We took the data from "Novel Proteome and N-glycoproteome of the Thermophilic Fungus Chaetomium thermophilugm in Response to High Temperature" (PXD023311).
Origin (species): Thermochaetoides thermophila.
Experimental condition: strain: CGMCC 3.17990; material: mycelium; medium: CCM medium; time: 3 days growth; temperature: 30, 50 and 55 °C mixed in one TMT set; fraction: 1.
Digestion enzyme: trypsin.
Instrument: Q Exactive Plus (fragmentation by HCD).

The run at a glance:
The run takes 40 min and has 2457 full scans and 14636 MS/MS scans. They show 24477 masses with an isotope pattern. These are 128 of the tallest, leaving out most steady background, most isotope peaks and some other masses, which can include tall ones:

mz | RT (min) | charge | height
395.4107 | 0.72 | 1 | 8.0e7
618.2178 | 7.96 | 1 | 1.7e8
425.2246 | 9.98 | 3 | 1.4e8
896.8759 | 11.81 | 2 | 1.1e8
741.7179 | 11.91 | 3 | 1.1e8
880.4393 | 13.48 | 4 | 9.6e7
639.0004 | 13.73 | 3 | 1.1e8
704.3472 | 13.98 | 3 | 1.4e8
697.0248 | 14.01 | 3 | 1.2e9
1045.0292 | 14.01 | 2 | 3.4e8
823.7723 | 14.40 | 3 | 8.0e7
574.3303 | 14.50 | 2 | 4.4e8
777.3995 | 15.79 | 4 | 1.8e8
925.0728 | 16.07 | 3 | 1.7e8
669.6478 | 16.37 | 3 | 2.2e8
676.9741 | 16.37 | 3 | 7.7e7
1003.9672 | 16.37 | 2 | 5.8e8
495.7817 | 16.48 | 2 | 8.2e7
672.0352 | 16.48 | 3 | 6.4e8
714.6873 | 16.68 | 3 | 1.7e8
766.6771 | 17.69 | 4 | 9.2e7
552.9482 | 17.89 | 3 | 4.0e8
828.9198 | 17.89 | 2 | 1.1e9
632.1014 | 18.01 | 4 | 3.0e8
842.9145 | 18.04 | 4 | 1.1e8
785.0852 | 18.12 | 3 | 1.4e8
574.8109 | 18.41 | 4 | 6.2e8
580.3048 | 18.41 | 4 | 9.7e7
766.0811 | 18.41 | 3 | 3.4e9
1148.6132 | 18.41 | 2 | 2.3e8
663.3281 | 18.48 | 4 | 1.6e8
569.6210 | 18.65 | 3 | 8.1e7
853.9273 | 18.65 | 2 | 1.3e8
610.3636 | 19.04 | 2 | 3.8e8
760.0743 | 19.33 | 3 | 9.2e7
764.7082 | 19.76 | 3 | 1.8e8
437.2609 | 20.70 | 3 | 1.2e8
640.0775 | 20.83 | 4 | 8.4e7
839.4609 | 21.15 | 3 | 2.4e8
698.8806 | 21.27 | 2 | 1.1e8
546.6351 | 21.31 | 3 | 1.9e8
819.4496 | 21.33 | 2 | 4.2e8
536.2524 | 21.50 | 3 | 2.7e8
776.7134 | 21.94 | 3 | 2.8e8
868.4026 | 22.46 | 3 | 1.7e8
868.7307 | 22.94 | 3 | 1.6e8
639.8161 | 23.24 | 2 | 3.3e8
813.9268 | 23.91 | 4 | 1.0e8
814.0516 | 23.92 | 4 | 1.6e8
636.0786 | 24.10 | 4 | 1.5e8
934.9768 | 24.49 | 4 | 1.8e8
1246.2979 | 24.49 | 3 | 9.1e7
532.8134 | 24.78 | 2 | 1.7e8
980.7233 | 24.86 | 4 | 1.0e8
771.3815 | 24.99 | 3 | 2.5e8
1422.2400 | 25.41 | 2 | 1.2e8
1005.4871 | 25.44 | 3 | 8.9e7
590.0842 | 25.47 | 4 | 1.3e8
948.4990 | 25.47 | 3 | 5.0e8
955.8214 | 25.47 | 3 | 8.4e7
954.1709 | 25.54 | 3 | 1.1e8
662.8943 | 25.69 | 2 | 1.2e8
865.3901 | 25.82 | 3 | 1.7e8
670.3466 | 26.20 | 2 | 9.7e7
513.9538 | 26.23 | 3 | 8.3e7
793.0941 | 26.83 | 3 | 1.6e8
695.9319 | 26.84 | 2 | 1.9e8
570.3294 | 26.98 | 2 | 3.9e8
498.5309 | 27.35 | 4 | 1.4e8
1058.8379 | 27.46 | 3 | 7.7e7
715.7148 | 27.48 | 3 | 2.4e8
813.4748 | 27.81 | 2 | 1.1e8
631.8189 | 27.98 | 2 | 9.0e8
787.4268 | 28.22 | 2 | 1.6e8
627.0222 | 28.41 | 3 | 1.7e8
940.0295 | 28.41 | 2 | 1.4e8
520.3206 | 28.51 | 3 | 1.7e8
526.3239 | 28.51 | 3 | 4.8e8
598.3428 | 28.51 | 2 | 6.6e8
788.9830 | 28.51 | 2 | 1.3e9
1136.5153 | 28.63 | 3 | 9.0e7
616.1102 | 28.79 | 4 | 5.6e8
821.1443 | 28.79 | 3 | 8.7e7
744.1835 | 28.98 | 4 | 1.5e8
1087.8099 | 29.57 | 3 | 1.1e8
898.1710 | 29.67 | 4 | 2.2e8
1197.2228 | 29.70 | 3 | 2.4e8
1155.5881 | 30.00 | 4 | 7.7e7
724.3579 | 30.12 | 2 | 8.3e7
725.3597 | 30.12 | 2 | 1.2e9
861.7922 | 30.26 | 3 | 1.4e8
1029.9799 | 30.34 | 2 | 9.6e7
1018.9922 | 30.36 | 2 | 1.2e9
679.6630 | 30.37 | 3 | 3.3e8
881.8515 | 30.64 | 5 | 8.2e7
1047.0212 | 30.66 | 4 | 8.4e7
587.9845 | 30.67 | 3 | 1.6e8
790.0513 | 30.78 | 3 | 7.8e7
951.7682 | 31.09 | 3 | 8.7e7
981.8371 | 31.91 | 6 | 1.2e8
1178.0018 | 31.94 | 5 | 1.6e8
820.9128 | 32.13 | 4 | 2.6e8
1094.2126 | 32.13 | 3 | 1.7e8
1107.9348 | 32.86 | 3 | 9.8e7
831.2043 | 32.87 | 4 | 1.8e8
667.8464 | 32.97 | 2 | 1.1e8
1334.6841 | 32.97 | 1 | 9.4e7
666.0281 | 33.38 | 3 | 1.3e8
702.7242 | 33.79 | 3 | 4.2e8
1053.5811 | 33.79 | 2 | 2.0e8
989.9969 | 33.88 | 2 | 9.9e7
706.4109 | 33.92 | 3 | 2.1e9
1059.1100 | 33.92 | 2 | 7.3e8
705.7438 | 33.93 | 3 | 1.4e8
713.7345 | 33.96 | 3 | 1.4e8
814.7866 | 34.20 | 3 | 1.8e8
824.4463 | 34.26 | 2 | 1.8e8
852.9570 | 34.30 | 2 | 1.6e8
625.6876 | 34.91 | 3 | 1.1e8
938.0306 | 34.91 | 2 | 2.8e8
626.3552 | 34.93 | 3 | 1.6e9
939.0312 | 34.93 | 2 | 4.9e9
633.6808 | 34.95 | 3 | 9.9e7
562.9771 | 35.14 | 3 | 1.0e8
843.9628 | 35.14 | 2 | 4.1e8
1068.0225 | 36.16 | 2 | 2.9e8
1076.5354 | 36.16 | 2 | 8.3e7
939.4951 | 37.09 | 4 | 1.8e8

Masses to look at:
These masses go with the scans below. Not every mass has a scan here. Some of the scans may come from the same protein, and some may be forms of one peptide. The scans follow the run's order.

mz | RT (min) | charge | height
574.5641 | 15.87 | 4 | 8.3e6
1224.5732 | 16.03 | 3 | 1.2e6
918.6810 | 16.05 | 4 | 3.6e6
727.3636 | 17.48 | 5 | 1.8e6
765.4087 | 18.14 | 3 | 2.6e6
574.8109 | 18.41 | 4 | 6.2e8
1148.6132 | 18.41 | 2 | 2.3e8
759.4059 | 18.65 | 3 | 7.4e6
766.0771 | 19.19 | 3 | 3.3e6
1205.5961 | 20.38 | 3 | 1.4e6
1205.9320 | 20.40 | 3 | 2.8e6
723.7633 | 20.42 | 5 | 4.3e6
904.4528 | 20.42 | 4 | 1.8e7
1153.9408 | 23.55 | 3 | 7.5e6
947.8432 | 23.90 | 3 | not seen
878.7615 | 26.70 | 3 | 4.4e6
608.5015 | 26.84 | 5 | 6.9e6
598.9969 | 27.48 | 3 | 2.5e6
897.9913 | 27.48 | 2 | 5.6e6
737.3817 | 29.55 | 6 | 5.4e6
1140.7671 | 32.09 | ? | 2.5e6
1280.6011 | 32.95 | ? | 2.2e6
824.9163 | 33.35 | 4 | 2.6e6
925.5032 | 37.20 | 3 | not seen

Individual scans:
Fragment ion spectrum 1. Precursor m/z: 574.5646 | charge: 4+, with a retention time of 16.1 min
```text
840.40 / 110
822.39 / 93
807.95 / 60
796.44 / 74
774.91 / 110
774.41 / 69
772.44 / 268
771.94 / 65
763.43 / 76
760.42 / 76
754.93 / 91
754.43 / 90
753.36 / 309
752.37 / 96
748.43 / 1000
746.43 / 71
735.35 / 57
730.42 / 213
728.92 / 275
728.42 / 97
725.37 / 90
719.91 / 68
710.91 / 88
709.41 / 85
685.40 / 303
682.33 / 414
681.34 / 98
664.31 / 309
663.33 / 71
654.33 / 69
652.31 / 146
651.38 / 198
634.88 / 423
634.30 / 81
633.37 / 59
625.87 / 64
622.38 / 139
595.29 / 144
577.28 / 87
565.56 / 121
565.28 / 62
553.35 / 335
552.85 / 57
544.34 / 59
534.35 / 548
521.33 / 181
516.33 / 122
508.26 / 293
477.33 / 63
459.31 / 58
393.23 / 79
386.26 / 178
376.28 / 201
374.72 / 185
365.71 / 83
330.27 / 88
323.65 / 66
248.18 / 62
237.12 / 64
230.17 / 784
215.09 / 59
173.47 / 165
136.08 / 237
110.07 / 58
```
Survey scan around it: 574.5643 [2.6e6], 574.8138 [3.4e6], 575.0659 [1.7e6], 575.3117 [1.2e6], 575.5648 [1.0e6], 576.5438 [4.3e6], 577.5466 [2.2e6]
Putative peptide: [+229.1629]-YDSSASSTYK[+229.1629]PN[+0.9840]GTK[+229.1629] selected as M+1 (confidence 80%); alternatively [+229.1629]-YDSSASSTYK[+229.1629]PNGTK[+229.1629] selected as M+2 (confidence 10%)
The 1 Da shift has two readings: isotope or deamidation.
Protein: Aspartic-type endopeptidase-like protein (CTHT_0016370, G0S288, Chaetomium thermophilum)
Peak annotations (first sequence): 136.08: immonium Y; 230.17: cleaved tag; 376.28: y1+; 393.23: b1+; 459.31: y2-H2O+; 477.33: y2+; 508.26: b2+; 516.33: y3-H2O+; 534.35: y3+; 577.28: b3-H2O+; 595.29: b3+; 622.38: TYK[+229.1629] internal; 654.33: a4+; 664.31: b4-H2O+; 682.33: b4+; 709.41: STYK[+229.1629] internal; 725.37: a5+; 728.42: y5-H2O+; 735.35: b5-H2O+; 746.43: y5+; 753.36: b5+; 774.91: b10++; 822.39: b6-H2O+; 840.40: b6+

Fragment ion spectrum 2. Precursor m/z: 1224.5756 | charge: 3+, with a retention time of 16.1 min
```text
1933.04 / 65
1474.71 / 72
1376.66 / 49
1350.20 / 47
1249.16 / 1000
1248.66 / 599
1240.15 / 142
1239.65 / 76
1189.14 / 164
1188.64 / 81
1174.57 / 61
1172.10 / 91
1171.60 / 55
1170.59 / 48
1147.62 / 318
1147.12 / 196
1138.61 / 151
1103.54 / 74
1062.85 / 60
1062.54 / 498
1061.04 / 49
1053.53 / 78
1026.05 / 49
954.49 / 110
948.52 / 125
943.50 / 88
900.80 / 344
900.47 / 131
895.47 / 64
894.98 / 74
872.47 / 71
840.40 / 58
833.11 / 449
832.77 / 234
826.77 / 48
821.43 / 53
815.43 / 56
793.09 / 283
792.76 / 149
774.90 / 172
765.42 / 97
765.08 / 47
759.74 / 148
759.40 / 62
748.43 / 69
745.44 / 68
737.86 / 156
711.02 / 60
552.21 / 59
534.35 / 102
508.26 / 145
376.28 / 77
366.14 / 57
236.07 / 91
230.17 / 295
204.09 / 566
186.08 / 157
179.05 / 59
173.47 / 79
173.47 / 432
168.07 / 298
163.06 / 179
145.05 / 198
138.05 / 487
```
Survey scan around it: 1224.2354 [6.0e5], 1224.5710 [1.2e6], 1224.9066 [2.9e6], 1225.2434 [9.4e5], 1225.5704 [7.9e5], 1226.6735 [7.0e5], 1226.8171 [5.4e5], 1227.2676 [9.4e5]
Putative peptide: [+229.1629]-YDSSASSTYK[+229.1629]PN[+1378.4757]GTK[+229.1629] (confidence 90%)
Protein: Aspartic-type endopeptidase-like protein (CTHT_0016370, G0S288, Chaetomium thermophilum)
Peak annotations: 138.05: ox HexNAc fragment; 168.07: ox HexNAc-2H2O; 186.08: ox HexNAc-H2O; 204.09: ox HexNAc; 230.17: cleaved tag; 366.14: ox HexHexNAc; 376.28: y1+; 508.26: b2+; 534.35: y3+; 745.44: y5+; 765.08: Y0+++; 765.42: Y0+++ iso1; 774.90: b10++; 832.77: Y1+++; 833.11: Y1+++ iso1; 840.40: b6+; 900.47: Y2+++; 900.80: Y2+++ iso1; 954.49: Y3+++; 1147.12: Y0++; 1147.62: Y0++ iso1; 1248.66: Y1++; 1249.16: Y1++ iso1; 1350.20: Y2++

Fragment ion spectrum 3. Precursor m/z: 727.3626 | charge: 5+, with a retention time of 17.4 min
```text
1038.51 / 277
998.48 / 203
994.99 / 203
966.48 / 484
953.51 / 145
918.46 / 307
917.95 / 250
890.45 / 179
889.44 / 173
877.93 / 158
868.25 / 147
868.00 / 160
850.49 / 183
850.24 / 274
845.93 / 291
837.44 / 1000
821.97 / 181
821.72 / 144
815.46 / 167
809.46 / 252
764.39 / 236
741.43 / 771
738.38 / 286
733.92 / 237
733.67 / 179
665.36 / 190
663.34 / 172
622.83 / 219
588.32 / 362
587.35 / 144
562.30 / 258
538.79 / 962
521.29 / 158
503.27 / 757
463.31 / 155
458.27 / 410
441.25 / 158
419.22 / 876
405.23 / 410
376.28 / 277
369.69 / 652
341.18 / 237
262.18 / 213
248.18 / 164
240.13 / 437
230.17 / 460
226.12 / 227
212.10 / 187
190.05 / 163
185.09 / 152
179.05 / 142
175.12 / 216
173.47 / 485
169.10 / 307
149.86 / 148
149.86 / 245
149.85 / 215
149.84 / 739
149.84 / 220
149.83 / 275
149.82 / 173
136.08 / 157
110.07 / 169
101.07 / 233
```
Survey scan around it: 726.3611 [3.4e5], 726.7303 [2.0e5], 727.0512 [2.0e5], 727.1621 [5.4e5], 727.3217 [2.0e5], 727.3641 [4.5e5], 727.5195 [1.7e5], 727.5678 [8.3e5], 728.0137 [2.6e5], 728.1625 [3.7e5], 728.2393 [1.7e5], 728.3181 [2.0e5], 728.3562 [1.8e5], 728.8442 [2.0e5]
Putative peptide: [+229.1629]-QGHEGVPAAVSTQSGPGSGAGRPSPDEM[+15.9949]PSVPVSR selected as M+2 (confidence 85%)
Protein: Putative ER to golgi transport protein (CTHT_0017030, G0S2F3, Chaetomium thermophilum)
Peak annotations: 101.07: immonium Q; 110.07: immonium H; 169.10: PA internal; 175.12: y1+; 185.09: PS internal; 212.10: GPG internal; 230.17: cleaved tag; 240.13: PAA internal; 341.18: b4++; 369.69: b5++; 419.22: b6++; 441.25: y4-NH3+; 458.27: y4+; 503.27: b8++; 538.79: b9++; 588.32: b10++; 622.83: b11-H2O++; 663.34: b4-H2O+; 738.38: b5+; 741.43: y7+; 837.44: b6+; 845.93: y17-CH4SO++; 877.93: y17++; 953.51: y9-CH4SO+; 966.48: y20-CH4SO++; 998.48: y20++

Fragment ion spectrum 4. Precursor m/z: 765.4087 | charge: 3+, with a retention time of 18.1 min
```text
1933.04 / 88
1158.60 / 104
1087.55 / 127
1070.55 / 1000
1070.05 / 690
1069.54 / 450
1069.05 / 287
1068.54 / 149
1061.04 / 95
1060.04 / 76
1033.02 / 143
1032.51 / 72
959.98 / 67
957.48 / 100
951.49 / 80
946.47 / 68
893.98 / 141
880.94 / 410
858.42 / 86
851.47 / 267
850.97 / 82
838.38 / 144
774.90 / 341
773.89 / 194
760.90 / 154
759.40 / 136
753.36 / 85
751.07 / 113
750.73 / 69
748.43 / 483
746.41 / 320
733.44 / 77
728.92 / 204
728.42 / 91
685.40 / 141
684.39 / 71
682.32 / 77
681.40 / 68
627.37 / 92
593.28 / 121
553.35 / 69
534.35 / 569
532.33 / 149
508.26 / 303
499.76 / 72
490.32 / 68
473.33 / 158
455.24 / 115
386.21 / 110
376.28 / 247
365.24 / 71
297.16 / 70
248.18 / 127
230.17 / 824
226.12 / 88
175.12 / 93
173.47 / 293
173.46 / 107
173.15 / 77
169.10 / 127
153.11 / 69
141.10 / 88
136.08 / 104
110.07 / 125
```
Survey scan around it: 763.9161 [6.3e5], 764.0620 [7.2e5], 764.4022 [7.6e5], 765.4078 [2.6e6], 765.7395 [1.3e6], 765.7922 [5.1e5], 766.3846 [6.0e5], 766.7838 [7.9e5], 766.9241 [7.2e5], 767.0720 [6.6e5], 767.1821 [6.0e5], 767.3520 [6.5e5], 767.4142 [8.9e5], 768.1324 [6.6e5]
Putative peptide: [+229.1629]-YDSSASSTYK[+229.1629]PN[+0.9840]GTK[+229.1629] (confidence 99%)
Protein: Aspartic-type endopeptidase-like protein (CTHT_0016370, G0S288, Chaetomium thermophilum)
Peak annotations: 136.08: immonium Y; 230.17: cleaved tag; 365.24: a1+; 376.28: y1+; 508.26: b2+; 534.35: y3+; 627.37: K[+229.1629]PN[+0.9840]G internal; 682.32: b4+; 684.39: y8++; 728.42: y5-H2O+; 746.41: y5+; 753.36: b5+; 759.40: precursor-H2O+++; 774.90: b10++; 880.94: b12++; 893.98: y13++; 951.49: y14++; 959.98: b14++

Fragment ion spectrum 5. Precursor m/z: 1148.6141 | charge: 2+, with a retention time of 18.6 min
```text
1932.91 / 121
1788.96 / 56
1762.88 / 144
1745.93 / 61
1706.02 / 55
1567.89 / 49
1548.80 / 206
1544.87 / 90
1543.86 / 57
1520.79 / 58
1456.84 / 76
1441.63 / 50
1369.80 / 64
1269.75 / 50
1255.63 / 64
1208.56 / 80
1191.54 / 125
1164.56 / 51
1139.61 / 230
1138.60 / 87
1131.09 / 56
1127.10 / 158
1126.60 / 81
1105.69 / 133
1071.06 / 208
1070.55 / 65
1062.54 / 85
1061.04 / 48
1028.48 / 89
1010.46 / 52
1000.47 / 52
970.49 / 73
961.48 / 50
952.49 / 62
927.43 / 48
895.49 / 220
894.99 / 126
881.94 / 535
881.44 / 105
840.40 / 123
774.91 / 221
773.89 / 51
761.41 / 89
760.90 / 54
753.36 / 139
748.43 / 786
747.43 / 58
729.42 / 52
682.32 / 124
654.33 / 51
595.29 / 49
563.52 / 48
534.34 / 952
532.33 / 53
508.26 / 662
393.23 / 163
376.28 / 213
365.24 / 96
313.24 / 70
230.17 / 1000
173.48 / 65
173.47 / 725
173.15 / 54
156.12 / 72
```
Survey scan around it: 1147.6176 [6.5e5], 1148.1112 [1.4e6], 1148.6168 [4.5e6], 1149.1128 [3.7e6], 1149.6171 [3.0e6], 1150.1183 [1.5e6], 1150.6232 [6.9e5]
Putative peptide: [+229.1629]-YDSSASSTYK[+229.1629]PN[+0.9840]GTK[+229.1629] selected as M+2 (confidence 90%)
Protein: Aspartic-type endopeptidase-like protein (CTHT_0016370, G0S288, Chaetomium thermophilum)
Peak annotations: 230.17: cleaved tag; 365.24: a1+; 376.28: y1+; 393.23: b1+; 508.26: b2+; 534.34: y3+; 595.29: b3+; 654.33: a4+; 682.32: b4+; 753.36: b5+; 774.91: b10++; 840.40: b6+; 927.43: b7+; 1000.47: a8+; 1010.46: b8-H2O+; 1028.48: b8+; 1138.60: precursor-H2O++; 1191.54: b9+; 1520.79: a10+; 1548.80: b10+

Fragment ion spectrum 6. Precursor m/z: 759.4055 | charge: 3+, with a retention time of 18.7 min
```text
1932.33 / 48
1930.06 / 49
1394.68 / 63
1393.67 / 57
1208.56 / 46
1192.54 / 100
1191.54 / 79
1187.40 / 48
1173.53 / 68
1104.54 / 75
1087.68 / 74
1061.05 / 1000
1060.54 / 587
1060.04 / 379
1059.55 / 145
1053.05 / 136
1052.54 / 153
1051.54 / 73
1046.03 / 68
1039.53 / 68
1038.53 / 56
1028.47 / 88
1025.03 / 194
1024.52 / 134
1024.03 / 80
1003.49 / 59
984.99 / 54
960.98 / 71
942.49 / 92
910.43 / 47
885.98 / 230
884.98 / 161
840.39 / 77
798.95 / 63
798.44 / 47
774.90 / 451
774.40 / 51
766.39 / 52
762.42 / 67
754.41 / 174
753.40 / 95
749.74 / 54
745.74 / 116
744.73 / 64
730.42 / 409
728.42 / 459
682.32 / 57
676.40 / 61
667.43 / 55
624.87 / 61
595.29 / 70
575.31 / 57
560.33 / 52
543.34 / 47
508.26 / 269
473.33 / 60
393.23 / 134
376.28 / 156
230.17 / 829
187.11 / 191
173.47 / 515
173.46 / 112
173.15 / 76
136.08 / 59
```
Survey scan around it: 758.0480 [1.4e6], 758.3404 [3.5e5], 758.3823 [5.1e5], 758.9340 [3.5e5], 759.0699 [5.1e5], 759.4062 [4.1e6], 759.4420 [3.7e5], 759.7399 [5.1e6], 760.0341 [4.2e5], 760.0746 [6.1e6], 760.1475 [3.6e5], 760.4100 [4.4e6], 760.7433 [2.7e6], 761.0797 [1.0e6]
Relative to scan 4, the neutral mass is about 18.01 Da lighter. Recurring here: scan 4's b2+, b4+, b10++ and y1+. Shifted by that mass, divided by the ion's charge: that scan's y5+ to 728.42, y13++ to 884.98, y14++ to 942.49.
Putative peptide: [+229.1629]-YDSSASSTYK[+229.1629]PN[-17.0265]GTK[+229.1629] (confidence 70%)
Protein: Aspartic-type endopeptidase-like protein (CTHT_0016370, G0S288, Chaetomium thermophilum), if the peptide is right
Peak annotations: 136.08: immonium Y; 230.17: cleaved tag; 376.28: y1+; 393.23: b1+; 508.26: b2+; 543.34: y6++; 595.29: b3+; 624.87: y7++; 682.32: b4+; 728.42: y5+; 753.40: precursor-H2O+++; 762.42: y10++; 766.39: b10-NH3++; 774.90: b10++; 840.39: b6+; 884.98: y13++; 942.49: y14++; 1028.47: b8+; 1173.53: b9-H2O+; 1191.54: b9+; 1192.54: b9+ iso1

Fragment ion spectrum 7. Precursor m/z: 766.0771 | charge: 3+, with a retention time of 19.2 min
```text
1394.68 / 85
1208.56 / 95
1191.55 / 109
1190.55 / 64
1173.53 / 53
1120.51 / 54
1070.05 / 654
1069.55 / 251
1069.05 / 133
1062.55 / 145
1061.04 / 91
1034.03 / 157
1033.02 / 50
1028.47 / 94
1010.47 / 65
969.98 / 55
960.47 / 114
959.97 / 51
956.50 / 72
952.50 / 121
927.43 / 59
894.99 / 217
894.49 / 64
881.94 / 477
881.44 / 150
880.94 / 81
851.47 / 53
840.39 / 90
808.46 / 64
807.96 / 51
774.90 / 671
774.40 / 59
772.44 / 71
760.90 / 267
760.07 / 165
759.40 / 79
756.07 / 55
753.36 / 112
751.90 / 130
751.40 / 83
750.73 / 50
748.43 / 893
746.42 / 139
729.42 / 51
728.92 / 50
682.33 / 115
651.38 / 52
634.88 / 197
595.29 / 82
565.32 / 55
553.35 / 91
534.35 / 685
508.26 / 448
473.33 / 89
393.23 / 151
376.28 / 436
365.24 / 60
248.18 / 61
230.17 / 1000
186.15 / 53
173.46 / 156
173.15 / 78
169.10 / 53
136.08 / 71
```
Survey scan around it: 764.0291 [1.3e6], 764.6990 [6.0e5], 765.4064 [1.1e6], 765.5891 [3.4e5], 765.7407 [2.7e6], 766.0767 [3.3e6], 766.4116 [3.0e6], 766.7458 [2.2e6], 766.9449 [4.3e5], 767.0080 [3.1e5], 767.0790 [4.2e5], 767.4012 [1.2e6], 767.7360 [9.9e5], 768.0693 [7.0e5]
Putative peptide: [+229.1629]-YDSSASSTYK[+229.1629]PN[+0.9840]GTK[+229.1629] selected as M+2 (confidence 90%)
Protein: Aspartic-type endopeptidase-like protein (CTHT_0016370, G0S288, Chaetomium thermophilum)
Peak annotations: 136.08: immonium Y; 230.17: cleaved tag; 365.24: a1+; 376.28: y1+; 393.23: b1+; 508.26: b2+; 534.35: y3+; 595.29: b3+; 682.33: b4+; 753.36: b5+; 759.40: precursor-H2O+++; 774.90: b10++; 840.39: b6+; 880.94: b12++; 881.44: b12++ iso1; 881.94: b12++ iso2; 927.43: b7+; 959.97: b14++; 960.47: b14++ iso1; 1010.47: b8-H2O+; 1028.47: b8+; 1173.53: b9-H2O+

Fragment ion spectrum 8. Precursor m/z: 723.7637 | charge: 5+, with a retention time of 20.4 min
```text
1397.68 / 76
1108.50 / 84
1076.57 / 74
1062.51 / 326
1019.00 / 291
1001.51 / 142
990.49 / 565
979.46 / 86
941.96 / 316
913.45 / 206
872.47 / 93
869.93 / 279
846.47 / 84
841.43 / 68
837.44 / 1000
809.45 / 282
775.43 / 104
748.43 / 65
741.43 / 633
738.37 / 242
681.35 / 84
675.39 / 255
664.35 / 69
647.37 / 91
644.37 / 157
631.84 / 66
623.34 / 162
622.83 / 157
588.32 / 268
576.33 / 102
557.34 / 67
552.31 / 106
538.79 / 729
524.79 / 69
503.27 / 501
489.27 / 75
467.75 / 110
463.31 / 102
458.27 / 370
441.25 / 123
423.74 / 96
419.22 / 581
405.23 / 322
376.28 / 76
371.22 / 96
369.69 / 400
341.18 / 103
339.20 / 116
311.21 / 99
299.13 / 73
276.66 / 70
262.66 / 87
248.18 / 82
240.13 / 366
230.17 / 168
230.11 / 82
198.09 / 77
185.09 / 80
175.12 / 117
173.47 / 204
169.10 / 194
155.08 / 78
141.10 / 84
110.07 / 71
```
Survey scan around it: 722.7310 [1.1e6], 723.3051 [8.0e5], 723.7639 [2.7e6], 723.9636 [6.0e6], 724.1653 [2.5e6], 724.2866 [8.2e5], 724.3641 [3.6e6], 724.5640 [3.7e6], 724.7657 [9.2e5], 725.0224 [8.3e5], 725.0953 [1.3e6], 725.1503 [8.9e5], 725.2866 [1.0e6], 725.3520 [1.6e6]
Putative peptide: [+229.1629]-QGHEGVPAAVSTQSGPGSGAGRPSPDEMPSVPVSR (confidence 98%)
Protein: Putative ER to golgi transport protein (CTHT_0017030, G0S2F3, Chaetomium thermophilum)
Peak annotations: 110.07: immonium H; 141.10: PA-CO internal; 155.08: GP internal; 169.10: PA internal; 175.12: y1+; 185.09: PS internal; 230.11: TQ internal; 230.17: cleaved tag; 240.13: PAA internal; 276.66: b3++; 299.13: SGPG internal; 339.20: VPAA internal; 341.18: b4++; 369.69: b5++; 371.22: y7++; 419.22: b6++; 441.25: y4-NH3+; 458.27: y4+; 467.75: b7++; 503.27: b8++; 538.79: b9++; 552.31: b3+; 557.34: y5+; 588.32: b10++; 622.83: b11-H2O++; 623.34: b11-H2O++ iso1; 631.84: b11++; 644.37: y6+; 681.35: b4+; 738.37: b5+; 741.43: y7+; 809.45: a6+; 837.44: b6+; 841.43: y16++; 869.93: y17++; 872.47: y8+; 913.45: y18++; 941.96: y19++; 990.49: y20++; 1001.51: y9+; 1019.00: y21++; 1062.51: y22++; 1076.57: b9+; 1397.68: y13+

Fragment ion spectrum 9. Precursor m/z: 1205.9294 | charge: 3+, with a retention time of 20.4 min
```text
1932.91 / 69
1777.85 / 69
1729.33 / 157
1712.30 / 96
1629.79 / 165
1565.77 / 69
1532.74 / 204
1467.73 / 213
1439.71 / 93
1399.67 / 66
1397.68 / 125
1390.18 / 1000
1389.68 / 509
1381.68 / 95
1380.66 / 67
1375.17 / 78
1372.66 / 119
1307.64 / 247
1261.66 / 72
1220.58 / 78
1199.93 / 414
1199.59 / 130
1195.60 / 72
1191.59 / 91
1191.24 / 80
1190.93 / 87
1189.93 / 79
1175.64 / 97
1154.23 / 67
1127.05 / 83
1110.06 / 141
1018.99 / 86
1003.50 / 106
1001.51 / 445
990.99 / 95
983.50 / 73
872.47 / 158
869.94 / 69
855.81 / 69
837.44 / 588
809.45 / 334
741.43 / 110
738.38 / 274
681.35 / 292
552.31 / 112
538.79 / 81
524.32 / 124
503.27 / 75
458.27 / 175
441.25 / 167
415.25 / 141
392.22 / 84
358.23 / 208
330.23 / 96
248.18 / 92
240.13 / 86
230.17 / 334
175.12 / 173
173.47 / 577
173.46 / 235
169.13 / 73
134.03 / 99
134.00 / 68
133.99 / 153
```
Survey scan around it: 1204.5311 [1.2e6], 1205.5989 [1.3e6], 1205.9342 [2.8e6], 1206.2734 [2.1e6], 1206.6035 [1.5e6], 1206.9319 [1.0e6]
Putative peptide: [+229.1629]-QGHEGVPAAVSTQSGPGSGAGRPSPDEMPSVPVSR selected as M+1 (confidence 45%); alternatively [+229.1629]-QGHEGVPAAVSTQ[+0.9840]SGPGSGAGRPSPDEMPSVPVSR (confidence 40%)
The 1 Da shift has two readings: isotope or deamidation.
Protein: Putative ER to golgi transport protein (CTHT_0017030, G0S2F3, Chaetomium thermophilum)
Peak annotations (first sequence): 175.12: y1+; 230.17: cleaved tag; 240.13: PAA internal; 330.23: a1+; 358.23: b1+; 415.25: b2+; 441.25: y4-NH3+; 458.27: y4+; 503.27: b8++; 524.32: a3+; 538.79: b9++; 552.31: b3+; 681.35: b4+; 738.38: b5+; 741.43: y7+; 809.45: a6+; 837.44: b6+; 869.94: y17++; 872.47: y8+; 983.50: y9-H2O+; 1001.51: y9+; 1018.99: y21++; 1175.64: b10+; 1199.59: precursor-H2O+++; 1199.93: precursor-NH3+++; 1220.58: y25++; 1307.64: b26++; 1380.66: y13-NH3+; 1389.68: y29++; 1390.18: y29++ iso1; 1397.68: y13+; 1467.73: y31++; 1712.30: b34-NH3++

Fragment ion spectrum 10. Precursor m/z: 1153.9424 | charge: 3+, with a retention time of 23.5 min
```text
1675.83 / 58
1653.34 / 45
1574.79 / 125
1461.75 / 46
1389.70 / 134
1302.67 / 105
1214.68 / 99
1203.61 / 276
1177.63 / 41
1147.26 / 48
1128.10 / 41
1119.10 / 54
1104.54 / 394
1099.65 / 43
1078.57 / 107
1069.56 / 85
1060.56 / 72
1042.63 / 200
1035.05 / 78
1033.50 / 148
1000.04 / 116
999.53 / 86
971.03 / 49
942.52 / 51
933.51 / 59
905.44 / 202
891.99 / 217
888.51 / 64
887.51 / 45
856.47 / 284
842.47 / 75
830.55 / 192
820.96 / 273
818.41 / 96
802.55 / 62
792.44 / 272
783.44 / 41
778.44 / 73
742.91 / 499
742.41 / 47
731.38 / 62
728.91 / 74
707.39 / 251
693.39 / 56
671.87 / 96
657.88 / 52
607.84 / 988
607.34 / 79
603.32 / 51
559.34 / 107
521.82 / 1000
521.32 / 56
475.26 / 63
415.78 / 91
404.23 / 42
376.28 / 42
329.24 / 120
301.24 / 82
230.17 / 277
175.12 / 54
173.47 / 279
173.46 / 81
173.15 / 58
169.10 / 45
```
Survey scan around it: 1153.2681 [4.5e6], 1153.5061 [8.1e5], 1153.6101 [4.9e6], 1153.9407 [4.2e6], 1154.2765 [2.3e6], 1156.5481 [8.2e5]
Putative peptide: [+229.1629]-GVSITDAC[+57.0215]IGWETTVEVLEELAAAVRERR (confidence 20%); alternatively [+229.1629]-SDQQTEM[+15.9949]K[+229.1629]IDPARAAALVSQLQAVQ[+0.9840]ER selected as M+1 (confidence 15%); alternatively [+229.1629]-SDQQ[+0.9840]TEM[+15.9949]K[+229.1629]IDPARAAALVSQLQAVQ[+0.9840]ER (confidence 10%); alternatively [+229.1629]-SDQ[+0.9840]QTEM[+15.9949]K[+229.1629]IDPARAAALVSQLQAVQ[+0.9840]ER (confidence 10%)
Peak annotations (first sequence): 175.12: y1+; 230.17: cleaved tag; 521.32: y9++; 820.96: y14++; 1203.61: b10+; 1389.70: b11+

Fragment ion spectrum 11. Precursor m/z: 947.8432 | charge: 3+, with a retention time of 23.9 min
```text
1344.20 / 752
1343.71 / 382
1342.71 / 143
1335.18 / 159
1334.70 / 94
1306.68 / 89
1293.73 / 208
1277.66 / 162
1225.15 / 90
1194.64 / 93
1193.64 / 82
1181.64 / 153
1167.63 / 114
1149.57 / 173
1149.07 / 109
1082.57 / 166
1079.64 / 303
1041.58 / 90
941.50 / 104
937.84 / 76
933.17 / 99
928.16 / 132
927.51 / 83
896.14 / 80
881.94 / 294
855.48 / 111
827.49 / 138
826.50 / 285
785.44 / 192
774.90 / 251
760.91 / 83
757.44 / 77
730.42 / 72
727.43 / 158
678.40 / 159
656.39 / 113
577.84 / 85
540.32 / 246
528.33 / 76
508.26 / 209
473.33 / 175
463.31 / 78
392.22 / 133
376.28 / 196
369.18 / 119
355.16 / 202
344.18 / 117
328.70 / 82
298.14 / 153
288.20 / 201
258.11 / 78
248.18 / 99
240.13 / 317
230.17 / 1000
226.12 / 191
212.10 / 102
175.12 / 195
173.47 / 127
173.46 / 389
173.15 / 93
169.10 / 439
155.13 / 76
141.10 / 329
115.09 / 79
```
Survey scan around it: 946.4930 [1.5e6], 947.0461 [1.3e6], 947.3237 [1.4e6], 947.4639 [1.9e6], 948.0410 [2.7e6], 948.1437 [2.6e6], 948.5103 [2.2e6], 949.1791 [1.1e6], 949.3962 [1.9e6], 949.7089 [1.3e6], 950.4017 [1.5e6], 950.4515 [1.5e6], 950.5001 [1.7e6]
Putative peptide: [+229.1629]-YDSSASSTYK[+229.1629]PN[+0.9840]GTK[+229.1629]FEIR selected as M+2 (confidence 60%)
Protein: Aspartic-type endopeptidase-like protein (CTHT_0016370, G0S288, Chaetomium thermophilum), if the peptide is right
Peak annotations: 175.12: y1+; 230.17: cleaved tag; 288.20: y2+; 508.26: b2+; 540.32: y7++; 774.90: b10++; 941.50: precursor-NH3+++; 1079.64: y7+

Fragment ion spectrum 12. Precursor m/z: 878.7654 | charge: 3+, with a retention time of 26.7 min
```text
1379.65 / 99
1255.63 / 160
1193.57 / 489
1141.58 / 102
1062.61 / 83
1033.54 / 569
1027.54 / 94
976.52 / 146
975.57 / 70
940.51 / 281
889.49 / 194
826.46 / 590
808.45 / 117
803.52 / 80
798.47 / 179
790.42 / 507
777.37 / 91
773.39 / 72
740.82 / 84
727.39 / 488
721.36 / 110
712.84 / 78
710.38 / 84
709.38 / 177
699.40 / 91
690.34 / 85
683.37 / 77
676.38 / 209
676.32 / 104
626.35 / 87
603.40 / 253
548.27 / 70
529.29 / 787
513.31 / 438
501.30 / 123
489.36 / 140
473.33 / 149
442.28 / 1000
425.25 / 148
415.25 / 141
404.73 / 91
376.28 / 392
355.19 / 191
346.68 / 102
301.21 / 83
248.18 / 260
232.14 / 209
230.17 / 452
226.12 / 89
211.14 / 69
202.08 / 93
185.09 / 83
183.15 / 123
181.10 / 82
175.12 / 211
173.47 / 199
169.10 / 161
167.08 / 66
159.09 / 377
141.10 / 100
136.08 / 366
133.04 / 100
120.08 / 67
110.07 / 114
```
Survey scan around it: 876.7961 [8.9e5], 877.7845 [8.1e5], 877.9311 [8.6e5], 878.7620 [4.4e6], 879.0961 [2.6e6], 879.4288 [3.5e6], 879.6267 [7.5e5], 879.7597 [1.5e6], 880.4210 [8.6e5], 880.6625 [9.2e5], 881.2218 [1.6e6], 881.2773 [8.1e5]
Putative peptide: [+229.1629]-ANNPTVNSNNWC[+57.0215]GSVNYAPIGR (confidence 99%)
Protein: Uncharacterized protein (CTHT_0046830, G0S9R3, Chaetomium thermophilum)
Peak annotations: 133.04: immonium C(cam); 136.08: immonium Y; 141.10: AP-CO internal; 159.09: immonium W; 169.10: AP internal; 175.12: y1+; 183.15: PI-CO internal; 202.08: NS internal; 211.14: PI internal; 230.17: cleaved tag; 232.14: y2+; 301.21: b1+; 415.25: b2+; 425.25: y4-NH3+; 442.28: y4+; 501.30: a3+; 513.31: y5+; 529.29: b3+; 626.35: b4+; 676.38: y6+; 690.34: y12++; 699.40: a5+; 709.38: b5-H2O+; 727.39: b5+; 773.39: y7-NH3+; 790.42: y7+; 798.47: a6+; 808.45: b6-H2O+; 826.46: b6+; 889.49: y8+; 940.51: b7+; 976.52: y9+; 1027.54: b8+; 1033.54: y10+; 1141.58: b9+; 1193.57: y11+; 1255.63: b10+; 1379.65: y12+

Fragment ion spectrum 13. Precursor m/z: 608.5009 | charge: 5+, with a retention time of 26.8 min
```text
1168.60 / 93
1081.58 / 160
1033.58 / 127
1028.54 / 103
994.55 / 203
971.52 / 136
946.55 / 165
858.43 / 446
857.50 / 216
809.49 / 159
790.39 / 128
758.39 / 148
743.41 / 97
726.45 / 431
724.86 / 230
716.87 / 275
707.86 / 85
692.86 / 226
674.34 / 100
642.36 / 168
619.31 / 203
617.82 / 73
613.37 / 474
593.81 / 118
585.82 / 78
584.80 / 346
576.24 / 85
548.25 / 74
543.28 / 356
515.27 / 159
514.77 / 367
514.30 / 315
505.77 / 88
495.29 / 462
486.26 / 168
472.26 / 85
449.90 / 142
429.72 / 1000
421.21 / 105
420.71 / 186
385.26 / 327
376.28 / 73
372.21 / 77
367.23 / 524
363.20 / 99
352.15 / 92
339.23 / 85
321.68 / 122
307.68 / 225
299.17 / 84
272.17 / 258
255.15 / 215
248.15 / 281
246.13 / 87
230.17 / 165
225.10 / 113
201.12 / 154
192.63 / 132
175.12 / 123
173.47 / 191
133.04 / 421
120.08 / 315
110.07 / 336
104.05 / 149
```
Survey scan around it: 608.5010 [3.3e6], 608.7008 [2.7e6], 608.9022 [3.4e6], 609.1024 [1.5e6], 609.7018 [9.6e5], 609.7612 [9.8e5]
Putative peptide: [+229.1629]-HQFTDLGGTC[+57.0215]LM[+15.9949]PN[+0.9840]HSHMLVELPR selected as M+2 (confidence 60%); alternatively [+229.1629]-HQFTDLGGTC[+57.0215]LM[+15.9949]PNHSHMLVELPR selected as M+3 (confidence 30%)
The 1 Da shift has two readings: isotope or deamidation.
Protein: Pyrroloquinoline quinone-dependent pyranose dehydrogenase beta-propeller domain-containing protein (CTHT_0064430, G0SEP0, Chaetomium thermophilum)
Peak annotations (first sequence): 104.05: immonium M; 110.07: immonium H; 120.08: immonium F; 133.04: immonium C(cam); 175.12: y1+; 225.10: HS internal; 230.17: cleaved tag; 248.15: b2++; 255.15: y2-NH3+; 272.17: y2+; 321.68: b3++; 339.23: a1+; 363.20: b4-H2O++; 367.23: b1+; 372.21: b4++; 385.26: y3+; 420.71: b5-H2O++; 421.21: b5-NH3++; 429.72: b5++; 486.26: b6++; 495.29: b2+; 505.77: b7-H2O++; 514.30: y4+; 514.77: b7++; 543.28: b8++; 584.80: b9-H2O++; 593.81: b9++; 613.37: y5+; 642.36: b3+; 726.45: y6+; 743.41: b4+; 857.50: y7+; 858.43: b5+; 971.52: b6+; 994.55: y8+; 1028.54: b7+; 1081.58: y9+; 1168.60: b9-H2O+

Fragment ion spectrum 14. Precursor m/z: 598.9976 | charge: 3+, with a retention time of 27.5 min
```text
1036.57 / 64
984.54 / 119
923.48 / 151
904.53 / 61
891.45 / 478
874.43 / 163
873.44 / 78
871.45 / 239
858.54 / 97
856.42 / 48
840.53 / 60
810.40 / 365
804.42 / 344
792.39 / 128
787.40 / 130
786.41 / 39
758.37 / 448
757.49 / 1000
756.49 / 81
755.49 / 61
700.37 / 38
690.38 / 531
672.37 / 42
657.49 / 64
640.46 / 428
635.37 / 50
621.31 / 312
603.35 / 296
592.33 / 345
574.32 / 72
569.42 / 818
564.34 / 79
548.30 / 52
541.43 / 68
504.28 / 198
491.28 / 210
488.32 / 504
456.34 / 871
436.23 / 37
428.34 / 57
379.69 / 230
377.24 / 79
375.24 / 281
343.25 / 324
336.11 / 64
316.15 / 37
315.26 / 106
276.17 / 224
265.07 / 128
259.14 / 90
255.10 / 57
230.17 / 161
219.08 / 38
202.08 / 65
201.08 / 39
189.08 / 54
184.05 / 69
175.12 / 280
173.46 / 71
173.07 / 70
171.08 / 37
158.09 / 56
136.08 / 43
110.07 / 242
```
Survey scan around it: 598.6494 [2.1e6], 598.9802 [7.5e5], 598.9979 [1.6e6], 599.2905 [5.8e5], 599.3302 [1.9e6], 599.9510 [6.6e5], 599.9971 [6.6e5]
Putative peptide: [+229.1629]-IIIAN[+0.9840]M[+15.9949]SNSDLVTR selected as M+2 (confidence 90%)
Protein: Pyrroloquinoline quinone-dependent pyranose dehydrogenase beta-propeller domain-containing protein (CTHT_0064430, G0SEP0, Chaetomium thermophilum)
Peak annotations: 158.09: y1-NH3+; 175.12: y1+; 202.08: SN internal; 230.17: cleaved tag; 259.14: y2-NH3+; 276.17: y2+; 315.26: a1+; 316.15: SDL internal; 343.25: b1+; 375.24: y3+; 428.34: a2+; 456.34: b2+; 488.32: y4+; 541.43: a3+; 569.42: b3+; 592.33: precursor-H2O+++; 603.35: y5+; 640.46: b4+; 672.37: y6-H2O+; 690.38: y6+; 755.49: b5+; 756.49: b5+ iso1; 757.49: b5+ iso2; 786.41: y7-H2O+; 787.40: y7-NH3+; 804.42: y7+; 873.44: y8-H2O+; 874.43: y8-NH3+; 891.45: y8+

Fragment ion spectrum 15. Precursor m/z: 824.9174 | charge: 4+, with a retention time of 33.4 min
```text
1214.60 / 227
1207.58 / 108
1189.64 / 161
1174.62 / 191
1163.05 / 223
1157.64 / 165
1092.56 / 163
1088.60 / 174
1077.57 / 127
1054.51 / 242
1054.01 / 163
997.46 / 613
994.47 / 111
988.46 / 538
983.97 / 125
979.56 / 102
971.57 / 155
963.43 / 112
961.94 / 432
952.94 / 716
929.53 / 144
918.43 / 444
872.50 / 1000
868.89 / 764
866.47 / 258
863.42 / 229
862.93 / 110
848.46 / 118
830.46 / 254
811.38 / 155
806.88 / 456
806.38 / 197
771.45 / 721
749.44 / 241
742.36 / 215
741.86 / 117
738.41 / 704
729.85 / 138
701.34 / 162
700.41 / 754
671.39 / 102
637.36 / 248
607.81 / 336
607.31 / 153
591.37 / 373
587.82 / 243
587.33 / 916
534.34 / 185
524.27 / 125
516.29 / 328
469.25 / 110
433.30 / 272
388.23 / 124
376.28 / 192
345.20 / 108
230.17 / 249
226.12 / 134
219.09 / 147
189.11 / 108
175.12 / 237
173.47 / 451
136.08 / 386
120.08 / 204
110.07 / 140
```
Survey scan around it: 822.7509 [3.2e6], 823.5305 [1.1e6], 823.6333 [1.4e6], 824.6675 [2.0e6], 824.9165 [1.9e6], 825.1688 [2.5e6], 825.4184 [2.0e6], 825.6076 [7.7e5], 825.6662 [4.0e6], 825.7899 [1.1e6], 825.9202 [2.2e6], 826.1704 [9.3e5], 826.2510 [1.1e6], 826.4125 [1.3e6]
Putative peptide: [+229.1629]-N[+0.9840]GVAVHEYNPGDELNFLGYLN[+0.9840]GTGTGK[+229.1629] (confidence 50%); alternatively [+229.1629]-N[+0.9840]GVAVHEYNPGDELN[+0.9840]FLGYLNGTGTGK[+229.1629] (confidence 35%); alternatively [+229.1629]-N[+0.9840]GVAVHEYNPGDELNFLGYLNGTGTGK[+229.1629] selected as M+1 (confidence 5%)
Protein: Pyrroloquinoline quinone-dependent pyranose dehydrogenase beta-propeller domain-containing protein (CTHT_0064430, G0SEP0, Chaetomium thermophilum)
Peak annotations (first sequence): 110.07: immonium H; 120.08: immonium F; 136.08: immonium Y; 230.17: cleaved tag; 345.20: b1+; 376.28: y1+; 433.30: y2+; 469.25: b7++; 534.34: y3+; 591.37: y4+; 607.81: b9++; 671.39: b5+; 742.36: b12++; 749.44: y6+; 806.88: b13++; 863.42: b14++; 1214.60: b9+

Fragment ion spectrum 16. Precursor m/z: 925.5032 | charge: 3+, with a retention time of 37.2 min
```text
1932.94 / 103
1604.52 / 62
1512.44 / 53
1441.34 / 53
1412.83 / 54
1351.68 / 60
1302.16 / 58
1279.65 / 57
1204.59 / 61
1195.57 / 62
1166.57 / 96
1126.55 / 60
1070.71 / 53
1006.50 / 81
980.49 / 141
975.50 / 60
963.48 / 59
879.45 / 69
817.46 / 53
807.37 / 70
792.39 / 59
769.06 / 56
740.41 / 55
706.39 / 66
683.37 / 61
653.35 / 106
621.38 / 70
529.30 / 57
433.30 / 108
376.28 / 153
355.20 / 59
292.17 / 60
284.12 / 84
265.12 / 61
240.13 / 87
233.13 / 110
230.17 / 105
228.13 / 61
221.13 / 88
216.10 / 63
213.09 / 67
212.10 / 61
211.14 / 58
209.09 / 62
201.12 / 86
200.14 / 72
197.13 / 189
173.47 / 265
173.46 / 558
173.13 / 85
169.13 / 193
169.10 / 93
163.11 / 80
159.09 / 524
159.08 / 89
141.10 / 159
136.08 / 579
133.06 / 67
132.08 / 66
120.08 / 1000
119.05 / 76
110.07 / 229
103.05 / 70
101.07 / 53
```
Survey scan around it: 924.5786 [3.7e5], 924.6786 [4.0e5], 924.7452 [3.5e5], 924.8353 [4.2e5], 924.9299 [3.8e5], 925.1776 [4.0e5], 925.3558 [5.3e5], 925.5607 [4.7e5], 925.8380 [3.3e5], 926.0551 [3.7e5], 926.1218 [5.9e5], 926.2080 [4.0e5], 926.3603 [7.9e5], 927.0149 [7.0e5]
Putative peptide: unassigned

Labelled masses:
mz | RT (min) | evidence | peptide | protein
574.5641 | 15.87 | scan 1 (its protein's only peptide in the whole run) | [+229.1629]-YDSSASSTYK[+229.1629]PN[+0.9840]GTK[+229.1629] selected as M+1 (uncertain) | Aspartic-type endopeptidase-like protein (G0S288) (rests on one peptide)
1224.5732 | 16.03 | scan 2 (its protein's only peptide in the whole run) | [+229.1629]-YDSSASSTYK[+229.1629]PN[+1378.4757]GTK[+229.1629] | Aspartic-type endopeptidase-like protein (G0S288) (rests on one peptide)
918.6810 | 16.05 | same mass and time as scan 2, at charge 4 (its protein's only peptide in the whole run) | [+229.1629]-YDSSASSTYK[+229.1629]PN[+1378.4757]GTK[+229.1629] | Aspartic-type endopeptidase-like protein (G0S288) (rests on one peptide)
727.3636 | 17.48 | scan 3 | [+229.1629]-QGHEGVPAAVSTQSGPGSGAGRPSPDEM[+15.9949]PSVPVSR selected as M+2 | Putative ER to golgi transport protein (G0S2F3)
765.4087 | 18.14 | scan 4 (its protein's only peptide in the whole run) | [+229.1629]-YDSSASSTYK[+229.1629]PN[+0.9840]GTK[+229.1629] | Aspartic-type endopeptidase-like protein (G0S288) (rests on one peptide)
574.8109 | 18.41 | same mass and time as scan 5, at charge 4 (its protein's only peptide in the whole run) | [+229.1629]-YDSSASSTYK[+229.1629]PN[+0.9840]GTK[+229.1629] selected as M+2 | Aspartic-type endopeptidase-like protein (G0S288) (rests on one peptide)
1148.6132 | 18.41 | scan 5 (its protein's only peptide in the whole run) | [+229.1629]-YDSSASSTYK[+229.1629]PN[+0.9840]GTK[+229.1629] selected as M+2 | Aspartic-type endopeptidase-like protein (G0S288) (rests on one peptide)
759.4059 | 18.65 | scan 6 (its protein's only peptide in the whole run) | [+229.1629]-YDSSASSTYK[+229.1629]PN[-17.0265]GTK[+229.1629] (uncertain) | Aspartic-type endopeptidase-like protein (G0S288), if the peptide is right (rests on one peptide)
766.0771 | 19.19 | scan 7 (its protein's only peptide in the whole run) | [+229.1629]-YDSSASSTYK[+229.1629]PN[+0.9840]GTK[+229.1629] selected as M+2 | Aspartic-type endopeptidase-like protein (G0S288) (rests on one peptide)
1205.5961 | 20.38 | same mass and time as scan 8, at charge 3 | [+229.1629]-QGHEGVPAAVSTQSGPGSGAGRPSPDEMPSVPVSR | Putative ER to golgi transport protein (G0S2F3)
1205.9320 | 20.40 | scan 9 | [+229.1629]-QGHEGVPAAVSTQSGPGSGAGRPSPDEMPSVPVSR selected as M+1 (uncertain) | Putative ER to golgi transport protein (G0S2F3)
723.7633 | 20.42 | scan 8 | [+229.1629]-QGHEGVPAAVSTQSGPGSGAGRPSPDEMPSVPVSR | Putative ER to golgi transport protein (G0S2F3)
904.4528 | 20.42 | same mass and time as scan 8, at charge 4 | [+229.1629]-QGHEGVPAAVSTQSGPGSGAGRPSPDEMPSVPVSR | Putative ER to golgi transport protein (G0S2F3)
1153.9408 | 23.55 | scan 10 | [+229.1629]-GVSITDAC[+57.0215]IGWETTVEVLEELAAAVRERR (only a guess) | -
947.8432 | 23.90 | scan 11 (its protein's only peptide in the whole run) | [+229.1629]-YDSSASSTYK[+229.1629]PN[+0.9840]GTK[+229.1629]FEIR selected as M+2 (uncertain) | Aspartic-type endopeptidase-like protein (G0S288), if the peptide is right (rests on one peptide)
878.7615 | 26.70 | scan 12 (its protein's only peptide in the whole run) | [+229.1629]-ANNPTVNSNNWC[+57.0215]GSVNYAPIGR | Uncharacterized protein (G0S9R3) (rests on one peptide)
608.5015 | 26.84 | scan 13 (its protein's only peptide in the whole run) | [+229.1629]-HQFTDLGGTC[+57.0215]LM[+15.9949]PN[+0.9840]HSHMLVELPR selected as M+2 (uncertain) | Pyrroloquinoline quinone-dependent pyranose dehydrogenase beta-propeller domain-containing protein (G0SEP0) (rests on one peptide)
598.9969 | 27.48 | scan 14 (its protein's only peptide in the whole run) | [+229.1629]-IIIAN[+0.9840]M[+15.9949]SNSDLVTR selected as M+2 | Pyrroloquinoline quinone-dependent pyranose dehydrogenase beta-propeller domain-containing protein (G0SEP0) (rests on one peptide)
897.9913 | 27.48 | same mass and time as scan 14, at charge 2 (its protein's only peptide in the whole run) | [+229.1629]-IIIAN[+0.9840]M[+15.9949]SNSDLVTR selected as M+2 | Pyrroloquinoline quinone-dependent pyranose dehydrogenase beta-propeller domain-containing protein (G0SEP0) (rests on one peptide)
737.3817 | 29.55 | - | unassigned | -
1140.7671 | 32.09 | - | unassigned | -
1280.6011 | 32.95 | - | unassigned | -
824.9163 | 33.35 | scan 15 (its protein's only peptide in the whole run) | [+229.1629]-N[+0.9840]GVAVHEYNPGDELNFLGYLN[+0.9840]GTGTGK[+229.1629] (modification uncertain) | Pyrroloquinoline quinone-dependent pyranose dehydrogenase beta-propeller domain-containing protein (G0SEP0) (rests on one peptide)
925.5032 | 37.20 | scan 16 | unassigned | -

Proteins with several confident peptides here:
- Scans 13, 14 and 15: 3 peptides of Pyrroloquinoline quinone-dependent pyranose dehydrogenase beta-propeller domain-containing protein (CTHT_0064430, G0SEP0, Chaetomium thermophilum). These scans cover residues 75-98, 138-151 and 245-271 of its 467 residues.